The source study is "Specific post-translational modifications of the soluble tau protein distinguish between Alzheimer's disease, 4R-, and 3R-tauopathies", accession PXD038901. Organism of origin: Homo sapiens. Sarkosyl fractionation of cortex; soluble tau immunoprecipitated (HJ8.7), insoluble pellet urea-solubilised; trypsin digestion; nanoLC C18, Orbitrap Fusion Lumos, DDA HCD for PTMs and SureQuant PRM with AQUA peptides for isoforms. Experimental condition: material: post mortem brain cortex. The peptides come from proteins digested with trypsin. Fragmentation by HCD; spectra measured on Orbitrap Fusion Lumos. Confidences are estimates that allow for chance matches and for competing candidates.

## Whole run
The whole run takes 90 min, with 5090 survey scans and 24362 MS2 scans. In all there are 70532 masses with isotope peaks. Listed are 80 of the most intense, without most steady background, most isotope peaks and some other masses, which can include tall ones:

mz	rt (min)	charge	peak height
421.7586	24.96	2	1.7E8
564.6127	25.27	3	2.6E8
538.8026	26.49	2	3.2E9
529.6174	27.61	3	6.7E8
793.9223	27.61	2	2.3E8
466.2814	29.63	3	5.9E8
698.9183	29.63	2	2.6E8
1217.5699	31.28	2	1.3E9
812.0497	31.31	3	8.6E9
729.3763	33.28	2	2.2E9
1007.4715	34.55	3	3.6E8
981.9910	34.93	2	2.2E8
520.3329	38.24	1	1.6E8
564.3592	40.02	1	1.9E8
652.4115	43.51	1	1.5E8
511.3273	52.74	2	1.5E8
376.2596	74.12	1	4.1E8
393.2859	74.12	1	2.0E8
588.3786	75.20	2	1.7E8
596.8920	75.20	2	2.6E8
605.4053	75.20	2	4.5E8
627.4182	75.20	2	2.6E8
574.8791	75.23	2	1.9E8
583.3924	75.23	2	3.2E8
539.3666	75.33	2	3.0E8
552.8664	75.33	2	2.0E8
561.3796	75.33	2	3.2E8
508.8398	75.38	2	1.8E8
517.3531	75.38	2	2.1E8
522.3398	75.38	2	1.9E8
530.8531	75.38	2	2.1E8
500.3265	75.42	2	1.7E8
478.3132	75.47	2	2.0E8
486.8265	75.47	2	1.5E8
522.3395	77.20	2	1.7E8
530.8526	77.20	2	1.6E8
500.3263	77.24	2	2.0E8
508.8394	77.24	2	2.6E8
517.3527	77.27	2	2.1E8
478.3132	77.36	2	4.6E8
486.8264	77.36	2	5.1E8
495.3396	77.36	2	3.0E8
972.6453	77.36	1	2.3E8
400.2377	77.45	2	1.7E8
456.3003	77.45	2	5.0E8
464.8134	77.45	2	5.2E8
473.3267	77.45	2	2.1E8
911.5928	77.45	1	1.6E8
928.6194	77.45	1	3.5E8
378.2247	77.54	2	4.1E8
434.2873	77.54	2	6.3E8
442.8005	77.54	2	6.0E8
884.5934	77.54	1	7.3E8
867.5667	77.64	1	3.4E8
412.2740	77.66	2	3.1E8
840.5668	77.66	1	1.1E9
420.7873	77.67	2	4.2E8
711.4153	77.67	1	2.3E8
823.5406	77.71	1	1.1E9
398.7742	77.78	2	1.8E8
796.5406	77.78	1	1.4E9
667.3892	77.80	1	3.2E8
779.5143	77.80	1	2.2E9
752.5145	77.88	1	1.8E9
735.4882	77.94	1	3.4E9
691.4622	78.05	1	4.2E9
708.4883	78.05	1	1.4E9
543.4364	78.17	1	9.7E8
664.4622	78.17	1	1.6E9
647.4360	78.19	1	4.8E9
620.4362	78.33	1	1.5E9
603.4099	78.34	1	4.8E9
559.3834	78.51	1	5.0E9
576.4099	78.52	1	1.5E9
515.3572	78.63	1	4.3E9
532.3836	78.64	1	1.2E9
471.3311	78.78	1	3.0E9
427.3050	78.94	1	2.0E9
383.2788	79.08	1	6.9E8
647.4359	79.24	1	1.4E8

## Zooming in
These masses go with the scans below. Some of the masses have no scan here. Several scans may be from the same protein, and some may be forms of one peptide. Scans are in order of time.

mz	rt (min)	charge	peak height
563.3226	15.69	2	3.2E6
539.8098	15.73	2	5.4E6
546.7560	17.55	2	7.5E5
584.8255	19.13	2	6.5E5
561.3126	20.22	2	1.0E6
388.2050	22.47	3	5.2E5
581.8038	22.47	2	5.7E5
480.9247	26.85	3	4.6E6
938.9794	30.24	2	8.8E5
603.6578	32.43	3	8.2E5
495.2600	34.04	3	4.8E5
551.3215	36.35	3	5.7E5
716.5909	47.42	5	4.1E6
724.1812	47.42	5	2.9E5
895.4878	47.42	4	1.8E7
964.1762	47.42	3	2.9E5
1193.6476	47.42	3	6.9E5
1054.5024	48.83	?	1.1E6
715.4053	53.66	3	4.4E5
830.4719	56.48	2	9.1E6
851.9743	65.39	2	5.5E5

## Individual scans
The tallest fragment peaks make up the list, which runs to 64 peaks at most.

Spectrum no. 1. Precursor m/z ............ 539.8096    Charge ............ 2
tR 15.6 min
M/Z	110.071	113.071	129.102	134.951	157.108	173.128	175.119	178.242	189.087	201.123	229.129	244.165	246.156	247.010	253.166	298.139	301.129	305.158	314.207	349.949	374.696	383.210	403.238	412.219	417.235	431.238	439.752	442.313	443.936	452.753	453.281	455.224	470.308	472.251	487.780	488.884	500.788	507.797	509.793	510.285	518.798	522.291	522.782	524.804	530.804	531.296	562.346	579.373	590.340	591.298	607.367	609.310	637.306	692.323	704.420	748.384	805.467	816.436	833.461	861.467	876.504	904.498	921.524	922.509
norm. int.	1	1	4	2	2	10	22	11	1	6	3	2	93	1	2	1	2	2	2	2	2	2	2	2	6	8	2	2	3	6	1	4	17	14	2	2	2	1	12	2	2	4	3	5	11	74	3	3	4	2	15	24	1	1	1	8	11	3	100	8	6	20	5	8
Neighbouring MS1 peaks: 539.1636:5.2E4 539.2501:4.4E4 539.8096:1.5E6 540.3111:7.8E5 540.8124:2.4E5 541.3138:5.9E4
Peptide: SLLRHPEAR (0.99)
Protein: 2-oxoglutarate dehydrogenase complex component E1 (OGDH, Q02218)
Ion assignments: 175.119 (y1); 246.156 (y2); 472.251 (y4); 609.310 (y5); 305.158 (y5(2+)); 383.210 (y6(2+)); 439.752 (y7(2+)); 201.123 (b2); 314.207 (b3); 470.308 (b4); 607.367 (b5); 704.420 (b6); 833.461 (b7); 417.235 (b7(2+)); 904.498 (b8); 452.753 (b8(2+)); 157.108 (y1-18); 229.129 (y2-17); 455.224 (y4-17); 591.298 (y5-18); 748.384 (y6-17); 374.696 (y6-17(2+)); 861.467 (y7-17); 431.238 (y7-17(2+)); 487.780 (y8-17(2+)); 453.281 (b4-17); 590.340 (b5-17); 816.436 (b7-17); 173.128 (a2); 442.313 (a4); 579.373 (a5); 805.467 (a7); 876.504 (a8); 530.804 (precursor-18(2+)); 531.296 (precursor-17(2+)); 298.139 (int(PEA)); 110.071 (Imm-H)

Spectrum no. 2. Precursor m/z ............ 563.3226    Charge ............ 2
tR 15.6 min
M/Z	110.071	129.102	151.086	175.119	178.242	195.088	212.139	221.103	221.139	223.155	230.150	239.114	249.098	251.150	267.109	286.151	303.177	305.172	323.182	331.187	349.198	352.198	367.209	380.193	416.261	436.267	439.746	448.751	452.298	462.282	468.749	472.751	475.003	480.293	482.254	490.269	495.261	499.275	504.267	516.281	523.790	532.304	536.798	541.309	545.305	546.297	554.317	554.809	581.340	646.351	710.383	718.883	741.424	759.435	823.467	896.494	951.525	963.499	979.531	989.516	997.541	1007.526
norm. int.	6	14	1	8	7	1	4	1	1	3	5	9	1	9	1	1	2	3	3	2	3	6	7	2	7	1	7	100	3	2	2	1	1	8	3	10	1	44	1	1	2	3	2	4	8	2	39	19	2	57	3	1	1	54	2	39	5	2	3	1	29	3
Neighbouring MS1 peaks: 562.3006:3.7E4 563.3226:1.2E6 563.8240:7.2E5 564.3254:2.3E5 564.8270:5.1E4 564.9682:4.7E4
Peptide: KTHLTELQR (0.99)
Protein: 2-oxoglutarate dehydrogenase complex component E1 (OGDH, Q02218)
Ion assignments: 175.119 (y1); 303.177 (y2); 416.261 (y3); 545.305 (y4); 646.351 (y5); 759.435 (y6); 896.494 (y7); 448.751 (y7(2+)); 997.541 (y8); 499.275 (y8(2+)); 230.150 (b2); 367.209 (b3); 480.293 (b4); 581.340 (b5); 710.383 (b6); 823.467 (b7); 951.525 (b8); 286.151 (y2-17); 741.424 (y6-18); 439.746 (y7-18(2+)); 979.531 (y8-18); 490.269 (y8-18(2+)); 212.139 (b2-18); 349.198 (b3-18); 462.282 (b4-18); 452.298 (a4); 554.317 (precursor-18(2+)); 554.809 (precursor-17(2+)); 221.103 (int(TH-18)); 223.155 (int(HL-28)); 239.114 (int(TH)); 251.150 (int(HL)); 352.198 (int(THL)); 110.071 (Imm-H)

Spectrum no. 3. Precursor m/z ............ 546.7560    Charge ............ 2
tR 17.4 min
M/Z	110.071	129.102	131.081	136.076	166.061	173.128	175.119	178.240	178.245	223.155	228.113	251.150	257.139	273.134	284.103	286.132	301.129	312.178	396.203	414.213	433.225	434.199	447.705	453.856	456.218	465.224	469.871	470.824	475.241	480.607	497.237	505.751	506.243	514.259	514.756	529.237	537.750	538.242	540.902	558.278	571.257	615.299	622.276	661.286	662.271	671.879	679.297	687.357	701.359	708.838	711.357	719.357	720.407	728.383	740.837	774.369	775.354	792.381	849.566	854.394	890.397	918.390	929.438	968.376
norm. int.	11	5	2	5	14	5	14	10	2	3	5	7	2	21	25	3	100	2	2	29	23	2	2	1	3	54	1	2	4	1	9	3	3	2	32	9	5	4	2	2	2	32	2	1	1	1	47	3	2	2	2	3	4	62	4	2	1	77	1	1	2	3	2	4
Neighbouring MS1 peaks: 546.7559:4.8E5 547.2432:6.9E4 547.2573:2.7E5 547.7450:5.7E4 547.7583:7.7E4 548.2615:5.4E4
Peptide: YHLGM(ox)YHR (0.99)
Protein: 2-oxoglutarate dehydrogenase complex component E1 (OGDH, Q02218)
Ion assignments: 175.119 (y1); 312.178 (y2); 475.241 (y3); 622.276 (y4); 679.297 (y5); 792.381 (y6); 929.438 (y7); 465.224 (y7(2+)); 301.129 (b2); 414.213 (b3); 918.390 (b7); 558.278 (y4-64); 615.299 (y5-64); 662.271 (y5-17); 728.383 (y6-64); 775.354 (y6-17); 433.225 (y7-64(2+)); 396.203 (b3-18); 854.394 (b7-64); 273.134 (a2); 890.397 (a7); 514.756 (precursor-64(2+)); 537.750 (precursor-18(2+)); 538.242 (precursor-17(2+)); 223.155 (int(HL-28)); 251.150 (int(HL)); 110.071 (Imm-H); 136.076 (Imm-Y)

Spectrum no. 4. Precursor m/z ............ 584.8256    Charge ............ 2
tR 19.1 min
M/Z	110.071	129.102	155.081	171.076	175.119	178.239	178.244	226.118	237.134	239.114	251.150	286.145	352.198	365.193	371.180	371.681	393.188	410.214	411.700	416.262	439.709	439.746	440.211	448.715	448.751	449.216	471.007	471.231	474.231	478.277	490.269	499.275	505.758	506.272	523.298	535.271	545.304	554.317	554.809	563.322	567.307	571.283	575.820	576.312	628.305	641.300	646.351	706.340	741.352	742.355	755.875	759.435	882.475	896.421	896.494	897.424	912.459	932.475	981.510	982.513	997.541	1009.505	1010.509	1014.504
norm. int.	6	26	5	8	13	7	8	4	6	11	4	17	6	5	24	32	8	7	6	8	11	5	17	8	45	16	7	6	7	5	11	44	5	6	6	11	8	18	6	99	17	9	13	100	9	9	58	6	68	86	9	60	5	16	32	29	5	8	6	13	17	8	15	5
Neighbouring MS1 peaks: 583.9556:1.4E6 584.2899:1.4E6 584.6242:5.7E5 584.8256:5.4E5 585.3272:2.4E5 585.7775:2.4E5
Against scan 2, this peptide measures about 43.01 Da heavier. Recurring here: scan 2's y3, y4, y5, y6, y7, y7(2+), y8 and y8(2+). Shifted by that mass: scan 2's b3 to 410.214, b4 to 523.298.
Peptide: (carb)-KTHLTELQR (0.65); K(carb)THLTELQR (0.25)
The fragments leave the site open.
Protein: 2-oxoglutarate dehydrogenase complex component E1 (OGDH, Q02218)
Ion assignments for the leading candidate: 175.119 (y1); 416.262 (y3); 545.304 (y4); 646.351 (y5); 759.435 (y6); 896.494 (y7); 448.751 (y7(2+)); 997.541 (y8); 499.275 (y8(2+)); 410.214 (b3); 523.298 (b4); 439.746 (y7-18(2+)); 490.269 (y8-18(2+)); 393.188 (b3-17); 506.272 (b4-17); 575.820 (precursor-18(2+)); 576.312 (precursor-17(2+)); 352.198 (int(THL)); 110.071 (Imm-H)

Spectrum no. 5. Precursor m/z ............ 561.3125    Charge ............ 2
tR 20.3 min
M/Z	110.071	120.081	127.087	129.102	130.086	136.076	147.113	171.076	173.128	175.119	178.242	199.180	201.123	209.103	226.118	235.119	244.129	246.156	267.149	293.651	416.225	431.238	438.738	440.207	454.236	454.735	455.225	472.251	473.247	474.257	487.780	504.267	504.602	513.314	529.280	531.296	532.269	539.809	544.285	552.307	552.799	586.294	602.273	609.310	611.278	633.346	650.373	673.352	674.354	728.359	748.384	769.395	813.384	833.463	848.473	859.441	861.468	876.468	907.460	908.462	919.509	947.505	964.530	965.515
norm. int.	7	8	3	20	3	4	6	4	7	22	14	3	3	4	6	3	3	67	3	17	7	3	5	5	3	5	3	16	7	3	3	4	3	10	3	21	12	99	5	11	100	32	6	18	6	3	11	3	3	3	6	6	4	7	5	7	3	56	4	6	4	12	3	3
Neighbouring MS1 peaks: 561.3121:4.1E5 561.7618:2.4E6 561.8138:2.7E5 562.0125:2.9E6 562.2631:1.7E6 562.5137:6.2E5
Against scan 1, the neutral mass is about 43.01 Da heavier. Shared peaks include that scan's y1, y2, y4 and y5. Moved by the same mass, divided by the ion's charge: that scan's b2 to 244.129, b4 to 513.314, b5 to 650.373, b7 to 876.468, b7(2+) to 438.738.
Peptide: (carb)-SLLRHPEAR (0.90)
Protein: 2-oxoglutarate dehydrogenase complex component E1 (OGDH, Q02218)
Ion assignments: 175.119 (y1); 246.156 (y2); 472.251 (y4); 609.310 (y5); 244.129 (b2); 513.314 (b4); 650.373 (b5); 876.468 (b7); 438.738 (b7(2+)); 947.505 (b8); 474.257 (b8(2+)); 454.236 (y4-18); 455.225 (y4-17); 748.384 (y6-17); 861.468 (y7-17); 431.238 (y7-17(2+)); 487.780 (y8-17(2+)); 226.118 (b2-18); 633.346 (b5-17); 859.441 (b7-17); 848.473 (a7); 919.509 (a8); 552.307 (precursor-18(2+)); 552.799 (precursor-17(2+)); 235.119 (int(HP)); 110.071 (Imm-H)

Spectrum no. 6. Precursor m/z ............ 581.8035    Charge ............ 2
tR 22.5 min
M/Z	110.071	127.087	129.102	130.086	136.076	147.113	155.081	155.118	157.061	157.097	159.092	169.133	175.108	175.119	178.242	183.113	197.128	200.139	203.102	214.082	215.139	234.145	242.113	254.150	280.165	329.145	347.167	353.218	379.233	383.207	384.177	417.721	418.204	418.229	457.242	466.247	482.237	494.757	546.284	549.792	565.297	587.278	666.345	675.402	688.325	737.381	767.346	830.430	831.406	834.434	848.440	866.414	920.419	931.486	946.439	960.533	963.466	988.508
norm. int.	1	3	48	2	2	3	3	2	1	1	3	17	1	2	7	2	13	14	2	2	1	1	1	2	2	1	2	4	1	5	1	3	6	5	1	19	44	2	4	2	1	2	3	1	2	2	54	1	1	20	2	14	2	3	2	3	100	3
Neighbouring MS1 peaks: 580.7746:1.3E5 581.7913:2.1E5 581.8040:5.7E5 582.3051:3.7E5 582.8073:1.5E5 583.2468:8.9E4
Peptide: AKPVWYAGRD (0.99)
Protein: 2-oxoglutarate dehydrogenase complex component E1 (OGDH, Q02218)
Ion assignments: 347.167 (y3); 418.204 (y4); 767.346 (y6); 384.177 (y6(2+)); 866.414 (y7); 963.466 (y8); 482.237 (y8(2+)); 546.284 (y9(2+)); 200.139 (b2); 946.439 (y8-17); 183.113 (b2-17); 280.165 (b3-17); 379.233 (b4-17); 169.133 (int(PV-28)); 197.128 (int(PV)); 383.207 (int(PVW)); 136.076 (Imm-Y); 159.092 (Imm-W)

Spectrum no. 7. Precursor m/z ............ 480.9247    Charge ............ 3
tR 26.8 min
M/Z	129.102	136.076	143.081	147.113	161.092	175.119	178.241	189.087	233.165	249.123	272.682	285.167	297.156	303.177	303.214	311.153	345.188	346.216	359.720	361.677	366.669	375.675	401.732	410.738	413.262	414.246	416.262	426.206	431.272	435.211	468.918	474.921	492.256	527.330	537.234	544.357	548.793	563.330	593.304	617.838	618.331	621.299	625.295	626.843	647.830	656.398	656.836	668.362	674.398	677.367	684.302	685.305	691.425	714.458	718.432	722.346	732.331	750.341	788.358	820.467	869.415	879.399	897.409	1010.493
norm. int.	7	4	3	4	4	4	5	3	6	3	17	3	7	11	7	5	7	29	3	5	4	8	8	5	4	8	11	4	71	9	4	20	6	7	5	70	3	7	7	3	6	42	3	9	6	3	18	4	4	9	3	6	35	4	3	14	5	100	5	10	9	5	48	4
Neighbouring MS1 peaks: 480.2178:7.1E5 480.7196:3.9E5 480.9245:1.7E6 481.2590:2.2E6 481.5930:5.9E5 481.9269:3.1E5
Peptide: STRFEEFLQRK (0.99)
Protein: 2-oxoglutarate dehydrogenase complex component E1 (OGDH, Q02218)
Ion assignments: 147.113 (y1); 303.214 (y2); 431.272 (y3); 544.357 (y4); 272.682 (y4(2+)); 691.425 (y5); 346.216 (y5(2+)); 820.467 (y6); 410.738 (y6(2+)); 548.793 (y8(2+)); 626.843 (y9(2+)); 677.367 (y10(2+)); 189.087 (b2); 345.188 (b3); 492.256 (b4); 621.299 (b5); 311.153 (b5(2+)); 750.341 (b6); 375.675 (b6(2+)); 897.409 (b7); 1010.493 (b8); 647.830 (b10(2+)); 129.102 (y1-18); 413.262 (y3-18); 414.246 (y3-17); 527.330 (y4-17); 674.398 (y5-17); 401.732 (y6-18(2+)); 617.838 (y9-18(2+)); 618.331 (y9-17(2+)); 668.362 (y10-18(2+)); 732.331 (b6-18); 366.669 (b6-18(2+)); 879.399 (b7-18); 161.092 (a2); 593.304 (a5); 722.346 (a6); 869.415 (a7); 474.921 (precursor-18(3+)); 285.167 (int(QR))

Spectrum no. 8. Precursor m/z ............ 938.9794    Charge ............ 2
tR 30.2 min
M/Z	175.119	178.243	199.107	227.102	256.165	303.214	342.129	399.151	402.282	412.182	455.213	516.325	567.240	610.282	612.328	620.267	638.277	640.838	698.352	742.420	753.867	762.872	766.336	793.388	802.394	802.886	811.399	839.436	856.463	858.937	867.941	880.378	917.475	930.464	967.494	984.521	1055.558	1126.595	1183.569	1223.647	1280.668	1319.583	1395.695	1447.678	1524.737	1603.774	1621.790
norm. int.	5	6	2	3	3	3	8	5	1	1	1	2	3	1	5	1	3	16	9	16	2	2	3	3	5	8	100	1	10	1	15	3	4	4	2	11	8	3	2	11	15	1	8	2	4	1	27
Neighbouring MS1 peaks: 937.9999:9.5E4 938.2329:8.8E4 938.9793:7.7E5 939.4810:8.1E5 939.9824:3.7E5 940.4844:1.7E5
Peptide: (carb)-VIPEDGPAAQNPENVKR (0.85)
Protein: 2-oxoglutarate dehydrogenase complex component E1 (OGDH, Q02218)
Ion assignments: 175.119 (y1); 303.214 (y2); 402.282 (y3); 516.325 (y4); 742.420 (y6); 856.463 (y7); 984.521 (y8); 1055.558 (y9); 1126.595 (y10); 1223.647 (y11); 612.328 (y11(2+)); 1280.668 (y12); 640.838 (y12(2+)); 1395.695 (y13); 698.352 (y13(2+)); 1524.737 (y14); 762.872 (y14(2+)); 1621.790 (y15); 811.399 (y15(2+)); 867.941 (y16(2+)); 256.165 (b2); 839.436 (y7-17); 967.494 (y8-17); 753.867 (y14-18(2+)); 1603.774 (y15-18); 802.394 (y15-18(2+)); 802.886 (y15-17(2+)); 858.937 (y16-18(2+)); 930.464 (precursor-17(2+)); 199.107 (int(PE-28)); 227.102 (int(PE)); 342.129 (int(PED)); 399.151 (int(PEDG)); 455.213 (int(IPED)); 567.240 (int(PEDGPA))

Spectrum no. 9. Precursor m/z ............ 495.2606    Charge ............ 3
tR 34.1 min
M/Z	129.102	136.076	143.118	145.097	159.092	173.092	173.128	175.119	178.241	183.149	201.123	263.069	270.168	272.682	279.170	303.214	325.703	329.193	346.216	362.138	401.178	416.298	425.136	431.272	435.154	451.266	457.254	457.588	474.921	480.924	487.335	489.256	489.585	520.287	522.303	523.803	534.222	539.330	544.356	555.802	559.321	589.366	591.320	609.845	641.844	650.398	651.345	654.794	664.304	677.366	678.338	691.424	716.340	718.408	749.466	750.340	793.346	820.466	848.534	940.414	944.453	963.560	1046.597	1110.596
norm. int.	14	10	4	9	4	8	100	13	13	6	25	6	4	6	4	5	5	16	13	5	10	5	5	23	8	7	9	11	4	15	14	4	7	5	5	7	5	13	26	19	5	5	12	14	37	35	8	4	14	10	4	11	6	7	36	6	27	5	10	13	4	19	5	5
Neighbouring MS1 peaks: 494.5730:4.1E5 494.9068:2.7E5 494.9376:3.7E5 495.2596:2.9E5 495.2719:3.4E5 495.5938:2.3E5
Relative to scan 7, the neutral mass is about 43.01 Da heavier. Shared peaks include scan 7's y2, y3, y4, y4(2+), y5, y5(2+), y6 and y10(2+). Moved by the same mass: that scan's b5 to 664.304, b6 to 793.346, b7 to 940.414.
Peptide: (carb)-STRFEEFLQRK (0.80)
Protein: 2-oxoglutarate dehydrogenase complex component E1 (OGDH, Q02218), if the peptide is right
Ion assignments: 303.214 (y2); 431.272 (y3); 544.356 (y4); 272.682 (y4(2+)); 691.424 (y5); 346.216 (y5(2+)); 820.466 (y6); 677.366 (y10(2+)); 664.304 (b5); 793.346 (b6); 940.414 (b7); 129.102 (y1-18); 489.256 (precursor-18(3+)); 489.585 (precursor-17(3+))

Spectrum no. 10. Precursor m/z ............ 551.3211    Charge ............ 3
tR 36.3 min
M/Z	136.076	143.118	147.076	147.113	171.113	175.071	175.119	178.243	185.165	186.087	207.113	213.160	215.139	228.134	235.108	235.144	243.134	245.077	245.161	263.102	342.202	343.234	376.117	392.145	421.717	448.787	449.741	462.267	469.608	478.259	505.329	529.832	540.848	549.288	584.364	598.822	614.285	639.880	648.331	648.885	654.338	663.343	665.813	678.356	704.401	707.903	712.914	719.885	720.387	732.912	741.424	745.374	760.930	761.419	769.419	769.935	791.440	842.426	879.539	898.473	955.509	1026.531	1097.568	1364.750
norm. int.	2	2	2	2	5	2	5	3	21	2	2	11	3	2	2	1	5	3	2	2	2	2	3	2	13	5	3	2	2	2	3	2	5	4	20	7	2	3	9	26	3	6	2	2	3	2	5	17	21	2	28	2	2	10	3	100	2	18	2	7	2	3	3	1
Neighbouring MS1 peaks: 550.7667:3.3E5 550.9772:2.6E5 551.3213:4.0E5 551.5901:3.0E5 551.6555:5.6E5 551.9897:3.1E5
Peptide: IGGQESALPLREIIR (0.99)
Protein: 2-oxoglutarate dehydrogenase complex component E1 (OGDH, Q02218)
Ion assignments: 175.119 (y1); 448.787 (y7(2+)); 505.329 (y8(2+)); 540.848 (y9(2+)); 584.364 (y10(2+)); 648.885 (y11(2+)); 712.914 (y12(2+)); 741.424 (y13(2+)); 769.935 (y14(2+)); 171.113 (b2); 228.134 (b3); 1364.750 (b13); 879.539 (y7-17); 639.880 (y11-18(2+)); 704.401 (y12-17(2+)); 732.912 (y13-17(2+)); 760.930 (y14-18(2+)); 761.419 (y14-17(2+)); 143.118 (a2); 186.087 (int(GQ)); 215.139 (int(EI-28)); 243.134 (int(EI))

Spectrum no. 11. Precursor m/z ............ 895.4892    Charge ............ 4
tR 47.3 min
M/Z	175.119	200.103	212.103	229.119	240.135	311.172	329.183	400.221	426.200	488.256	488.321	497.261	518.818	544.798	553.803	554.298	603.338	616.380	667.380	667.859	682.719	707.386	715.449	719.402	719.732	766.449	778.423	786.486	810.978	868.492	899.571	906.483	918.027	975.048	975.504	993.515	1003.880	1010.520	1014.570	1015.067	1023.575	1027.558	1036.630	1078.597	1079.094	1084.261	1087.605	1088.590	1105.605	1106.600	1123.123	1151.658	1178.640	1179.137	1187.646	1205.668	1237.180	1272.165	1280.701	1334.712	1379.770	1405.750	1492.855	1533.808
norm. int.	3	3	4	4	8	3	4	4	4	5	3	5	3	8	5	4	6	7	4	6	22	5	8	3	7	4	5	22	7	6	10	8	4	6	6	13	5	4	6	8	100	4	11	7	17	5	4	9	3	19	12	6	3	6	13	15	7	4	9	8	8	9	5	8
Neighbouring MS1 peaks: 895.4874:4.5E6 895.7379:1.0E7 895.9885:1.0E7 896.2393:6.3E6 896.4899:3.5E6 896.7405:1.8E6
Peptide: GSLAAVAHAQSLVEAQPNVDKLVEDHLAVQSLIR (0.99)
Protein: 2-oxoglutarate dehydrogenase complex component E1 (OGDH, Q02218)
Ion assignments: 175.119 (y1); 488.321 (y4); 616.380 (y5); 715.449 (y6); 786.486 (y7); 899.571 (y8); 1036.630 (y9); 518.818 (y9(2+)); 1151.658 (y10); 1280.701 (y11); 1379.770 (y12); 1492.855 (y13); 810.978 (y14(2+)); 868.492 (y15(2+)); 918.027 (y16(2+)); 975.048 (y17(2+)); 1023.575 (y18(2+)); 682.719 (y18(3+)); 1087.605 (y19(2+)); 1123.123 (y20(2+)); 1187.646 (y21(2+)); 1237.180 (y22(2+)); 1003.880 (y27(3+)); 1027.558 (y28(3+)); 1084.261 (y30(3+)); 329.183 (b4); 400.221 (b5); 707.386 (b8); 778.423 (b9); 906.483 (b10); 993.515 (b11); 497.261 (b11(2+)); 1106.600 (b12); 553.803 (b12(2+)); 1205.668 (b13); 603.338 (b13(2+)); 1334.712 (b14); 667.859 (b14(2+)); 1405.750 (b15); 1533.808 (b16); 1272.165 (b25(2+)); 1014.570 (y18-18(2+)); 1015.067 (y18-17(2+)); 1078.597 (y19-18(2+)); 1079.094 (y19-17(2+)); 1178.640 (y21-18(2+)); 1179.137 (y21-17(2+)); 240.135 (b3-18); 311.172 (b4-18); 975.504 (b11-18); 488.256 (b11-18(2+)); 1088.590 (b12-18); 544.798 (b12-18(2+)); 200.103 (int(AQ)); 212.103 (int(PN)); 229.119 (int(VE)); 426.200 (int(EAQP)); 554.298 (int(PNVDK)); 667.380 (int(PNVDKL))

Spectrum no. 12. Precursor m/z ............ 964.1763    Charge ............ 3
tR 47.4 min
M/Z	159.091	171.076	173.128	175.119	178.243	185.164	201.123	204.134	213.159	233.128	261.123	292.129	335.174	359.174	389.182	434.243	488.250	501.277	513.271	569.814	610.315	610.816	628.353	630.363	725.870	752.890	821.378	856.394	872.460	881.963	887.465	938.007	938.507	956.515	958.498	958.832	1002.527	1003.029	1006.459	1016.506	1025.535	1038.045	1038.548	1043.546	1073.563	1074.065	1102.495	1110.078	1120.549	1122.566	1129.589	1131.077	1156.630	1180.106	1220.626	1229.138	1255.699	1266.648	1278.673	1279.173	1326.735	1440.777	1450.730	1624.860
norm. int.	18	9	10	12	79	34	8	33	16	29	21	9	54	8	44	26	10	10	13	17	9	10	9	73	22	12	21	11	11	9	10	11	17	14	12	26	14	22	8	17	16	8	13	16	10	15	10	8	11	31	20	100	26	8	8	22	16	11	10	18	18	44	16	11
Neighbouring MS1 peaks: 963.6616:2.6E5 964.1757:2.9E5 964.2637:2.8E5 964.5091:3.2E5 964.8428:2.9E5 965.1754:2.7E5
Peptide: not identified

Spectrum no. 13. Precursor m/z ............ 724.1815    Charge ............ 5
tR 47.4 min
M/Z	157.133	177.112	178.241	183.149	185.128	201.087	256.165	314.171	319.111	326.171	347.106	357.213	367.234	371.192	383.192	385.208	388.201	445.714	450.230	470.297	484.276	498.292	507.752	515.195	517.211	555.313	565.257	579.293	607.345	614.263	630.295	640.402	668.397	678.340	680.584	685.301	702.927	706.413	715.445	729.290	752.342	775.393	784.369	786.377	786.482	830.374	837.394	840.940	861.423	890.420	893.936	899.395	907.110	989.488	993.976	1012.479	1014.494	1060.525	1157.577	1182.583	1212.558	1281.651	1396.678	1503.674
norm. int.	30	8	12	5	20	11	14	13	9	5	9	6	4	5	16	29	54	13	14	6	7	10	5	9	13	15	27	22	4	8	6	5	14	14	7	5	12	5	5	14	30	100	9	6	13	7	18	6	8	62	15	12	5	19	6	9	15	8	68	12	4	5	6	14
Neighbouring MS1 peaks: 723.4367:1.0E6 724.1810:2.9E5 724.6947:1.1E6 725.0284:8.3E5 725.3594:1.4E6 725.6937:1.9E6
Peptide: GSLAAVAHAQSLVEAQPNVDKLVEDHLAVQSLIR, carrying a calcium ion in place of two protons (+37.947 Da) at an undetermined site (0.40)
Protein: 2-oxoglutarate dehydrogenase complex component E1 (OGDH, Q02218), if the peptide is right
Ion assignments: 715.445 (y6); 786.482 (y7); 498.292 (y13(3+)); 786.377 (b16(2+))

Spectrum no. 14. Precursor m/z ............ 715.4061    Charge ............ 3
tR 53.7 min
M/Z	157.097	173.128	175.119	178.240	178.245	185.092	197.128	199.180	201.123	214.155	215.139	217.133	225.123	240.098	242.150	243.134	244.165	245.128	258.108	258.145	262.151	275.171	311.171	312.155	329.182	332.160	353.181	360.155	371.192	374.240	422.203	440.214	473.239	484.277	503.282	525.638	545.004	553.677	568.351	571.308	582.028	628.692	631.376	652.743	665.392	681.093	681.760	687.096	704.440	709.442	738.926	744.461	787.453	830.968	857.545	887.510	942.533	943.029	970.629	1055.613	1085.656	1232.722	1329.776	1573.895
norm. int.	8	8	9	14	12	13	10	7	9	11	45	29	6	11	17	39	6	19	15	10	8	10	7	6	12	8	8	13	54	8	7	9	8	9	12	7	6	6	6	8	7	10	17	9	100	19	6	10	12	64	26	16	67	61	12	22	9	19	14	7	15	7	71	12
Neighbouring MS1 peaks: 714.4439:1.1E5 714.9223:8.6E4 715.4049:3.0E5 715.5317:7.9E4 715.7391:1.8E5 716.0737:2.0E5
Peptide: IEQLSPFPFDLLLKEVQK (0.99)
Protein: 2-oxoglutarate dehydrogenase complex component E1 (OGDH, Q02218)
Ion assignments: 275.171 (y2); 374.240 (y3); 503.282 (y4); 631.376 (y5); 744.461 (y6); 857.545 (y7); 970.629 (y8); 1085.656 (y9); 1232.722 (y10); 1329.776 (y11); 665.392 (y11(2+)); 738.926 (y12(2+)); 1573.895 (y13); 787.453 (y13(2+)); 830.968 (y14(2+)); 887.510 (y15(2+)); 243.134 (b2); 371.192 (b3); 484.277 (b4); 571.308 (b5); 258.145 (y2-17); 942.533 (y16-18(2+)); 943.029 (y16-17(2+)); 225.123 (b2-18); 353.181 (b3-18); 215.139 (a2); 157.097 (int(SP-28)); 173.128 (int(LS-28)); 185.092 (int(SP)); 201.123 (int(LS)); 214.155 (int(QL-28)); 217.133 (int(PF-28)); 240.098 (int(EQ-18)); 242.150 (int(QL)); 245.128 (int(PF)); 258.108 (int(EQ)); 311.171 (int(QLS-18)); 329.182 (int(QLS)); 332.160 (int(SPF)); 360.155 (int(PFD)); 473.239 (int(PFDL))

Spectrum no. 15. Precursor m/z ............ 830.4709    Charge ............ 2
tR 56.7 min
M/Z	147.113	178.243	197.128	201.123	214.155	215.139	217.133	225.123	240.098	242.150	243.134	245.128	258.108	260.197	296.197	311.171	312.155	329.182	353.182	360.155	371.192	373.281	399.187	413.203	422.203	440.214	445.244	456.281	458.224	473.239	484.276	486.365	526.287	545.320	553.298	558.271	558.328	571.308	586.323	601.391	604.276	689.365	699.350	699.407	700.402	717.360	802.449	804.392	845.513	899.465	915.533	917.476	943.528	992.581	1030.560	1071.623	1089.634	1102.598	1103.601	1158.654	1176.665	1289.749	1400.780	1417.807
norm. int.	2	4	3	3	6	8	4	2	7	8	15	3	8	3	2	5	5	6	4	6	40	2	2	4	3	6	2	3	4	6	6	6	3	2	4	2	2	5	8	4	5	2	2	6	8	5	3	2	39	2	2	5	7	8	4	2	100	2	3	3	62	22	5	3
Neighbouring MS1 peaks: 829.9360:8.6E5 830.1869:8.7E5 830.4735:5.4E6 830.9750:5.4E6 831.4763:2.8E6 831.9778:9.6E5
Relative to scan 14, this peptide measures about 484.27 Da lighter. Shared peaks include scan 14's b2, b3, b4 and b5. Shifted by that mass: that scan's y5 to 147.113 (y1 here), y6 to 260.197 (y2 here), y7 to 373.281 (y3 here), y8 to 486.365 (y4 here), y9 to 601.391 (y5 here).
Peptide: IEQLSPFPFDLLLK (0.99)
Protein: 2-oxoglutarate dehydrogenase complex component E1 (OGDH, Q02218)
Ion assignments: 147.113 (y1); 260.197 (y2); 373.281 (y3); 486.365 (y4); 601.391 (y5); 845.513 (y7); 992.581 (y8); 1089.634 (y9); 545.320 (y9(2+)); 1176.665 (y10); 1289.749 (y11); 1417.807 (y12); 243.134 (b2); 371.192 (b3); 484.276 (b4); 571.308 (b5); 1071.623 (y9-18); 1158.654 (y10-18); 1400.780 (y12-17); 700.402 (y12-18(2+)); 225.123 (b2-18); 353.182 (b3-18); 553.298 (b5-18); 215.139 (a2); 456.281 (a4); 201.123 (int(LS)); 214.155 (int(QL-28)); 217.133 (int(PF-28)); 240.098 (int(EQ-18)); 242.150 (int(QL)); 245.128 (int(PF)); 258.108 (int(EQ)); 311.171 (int(QLS-18)); 329.182 (int(QLS)); 360.155 (int(PFD)); 445.244 (int(LSPF)); 458.224 (int(EQLS)); 473.239 (int(PFDL)); 586.323 (int(PFDLL)); 604.276 (int(PFPFD)); 699.407 (int(PFDLLL)); 717.360 (int(PFPFDL))

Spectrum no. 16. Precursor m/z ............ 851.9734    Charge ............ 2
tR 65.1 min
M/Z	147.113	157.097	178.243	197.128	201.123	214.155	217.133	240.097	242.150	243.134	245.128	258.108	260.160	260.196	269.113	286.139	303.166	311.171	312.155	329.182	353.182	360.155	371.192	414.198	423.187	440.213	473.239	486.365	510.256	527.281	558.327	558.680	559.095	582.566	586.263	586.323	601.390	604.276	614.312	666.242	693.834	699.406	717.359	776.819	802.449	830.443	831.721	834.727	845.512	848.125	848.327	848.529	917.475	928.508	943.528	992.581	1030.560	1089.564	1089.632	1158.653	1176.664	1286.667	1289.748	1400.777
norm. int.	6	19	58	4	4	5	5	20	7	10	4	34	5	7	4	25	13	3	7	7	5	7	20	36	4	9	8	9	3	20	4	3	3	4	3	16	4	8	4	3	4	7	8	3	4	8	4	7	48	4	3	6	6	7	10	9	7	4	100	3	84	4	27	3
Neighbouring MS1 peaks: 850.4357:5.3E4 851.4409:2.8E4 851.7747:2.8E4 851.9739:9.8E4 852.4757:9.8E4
Against scan 15, this peptide measures about 43.00 Da heavier. The peaks in common include scan 15's y2, y4, y5, y7, y8, y9, y10 and y11. Shifted by that mass: scan 15's b2 to 286.139, b3 to 414.198, b4 to 527.281, b5 to 614.312.
Peptide: (carb)-IEQLSPFPFDLLLK (0.90)
Protein: 2-oxoglutarate dehydrogenase complex component E1 (OGDH, Q02218)
Ion assignments: 147.113 (y1); 260.196 (y2); 486.365 (y4); 601.390 (y5); 845.512 (y7); 992.581 (y8); 1089.632 (y9); 1176.664 (y10); 1289.748 (y11); 157.097 (b1); 286.139 (b2); 414.198 (b3); 527.281 (b4); 614.312 (b5); 1158.653 (y10-18); 1400.777 (y12-17); 510.256 (b4-17); 586.323 (a5); 201.123 (int(LS)); 214.155 (int(QL-28)); 217.133 (int(PF-28)); 240.097 (int(EQ-18)); 242.150 (int(QL)); 245.128 (int(PF)); 258.108 (int(EQ)); 311.171 (int(QLS-18)); 329.182 (int(QLS)); 353.182 (int(EQL-18)); 360.155 (int(PFD)); 371.192 (int(EQL)); 473.239 (int(PFDL)); 604.276 (int(PFPFD)); 699.406 (int(PFDLLL)); 717.359 (int(PFPFDL))

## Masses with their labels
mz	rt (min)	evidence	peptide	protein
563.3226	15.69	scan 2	KTHLTELQR	OGDH
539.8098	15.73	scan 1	SLLRHPEAR	OGDH
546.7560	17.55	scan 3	YHLGM(ox)YHR	OGDH
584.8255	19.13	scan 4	(carb)-KTHLTELQR (site uncertain)	OGDH
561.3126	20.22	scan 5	(carb)-SLLRHPEAR	OGDH
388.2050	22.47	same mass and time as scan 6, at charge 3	AKPVWYAGRD	OGDH
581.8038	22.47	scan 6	AKPVWYAGRD	OGDH
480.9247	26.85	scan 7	STRFEEFLQRK	OGDH
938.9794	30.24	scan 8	(carb)-VIPEDGPAAQNPENVKR	OGDH
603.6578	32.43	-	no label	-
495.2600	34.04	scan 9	(carb)-STRFEEFLQRK (uncertain)	OGDH, if the peptide is right
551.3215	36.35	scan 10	IGGQESALPLREIIR	OGDH
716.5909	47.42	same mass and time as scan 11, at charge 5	GSLAAVAHAQSLVEAQPNVDKLVEDHLAVQSLIR	OGDH
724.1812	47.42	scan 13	GSLAAVAHAQSLVEAQPNVDKLVEDHLAVQSLIR with a calcium ion in place of two protons (+37.947 Da); the site is not settled (only a guess)	OGDH, if the peptide is right
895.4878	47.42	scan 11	GSLAAVAHAQSLVEAQPNVDKLVEDHLAVQSLIR	OGDH
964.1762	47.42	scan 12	no label	-
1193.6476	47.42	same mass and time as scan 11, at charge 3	GSLAAVAHAQSLVEAQPNVDKLVEDHLAVQSLIR	OGDH
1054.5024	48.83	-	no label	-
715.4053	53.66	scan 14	IEQLSPFPFDLLLKEVQK	OGDH
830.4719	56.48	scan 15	IEQLSPFPFDLLLK	OGDH
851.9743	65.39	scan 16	(carb)-IEQLSPFPFDLLLK	OGDH

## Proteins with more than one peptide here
- Scans 1, 2, 3, 4, 5, 6, 7, 8, 10, 11, 14, 15 and 16: 10 peptides of 2-oxoglutarate dehydrogenase complex component E1 (OGDH, Q02218). These scans cover residues 102-135, 194-208, 261-271, 349-356, 861-869, 884-900, 930-947, 980-989 and 1000-1008 of its 1023 residues. Scans 9 and 13 may belong here too.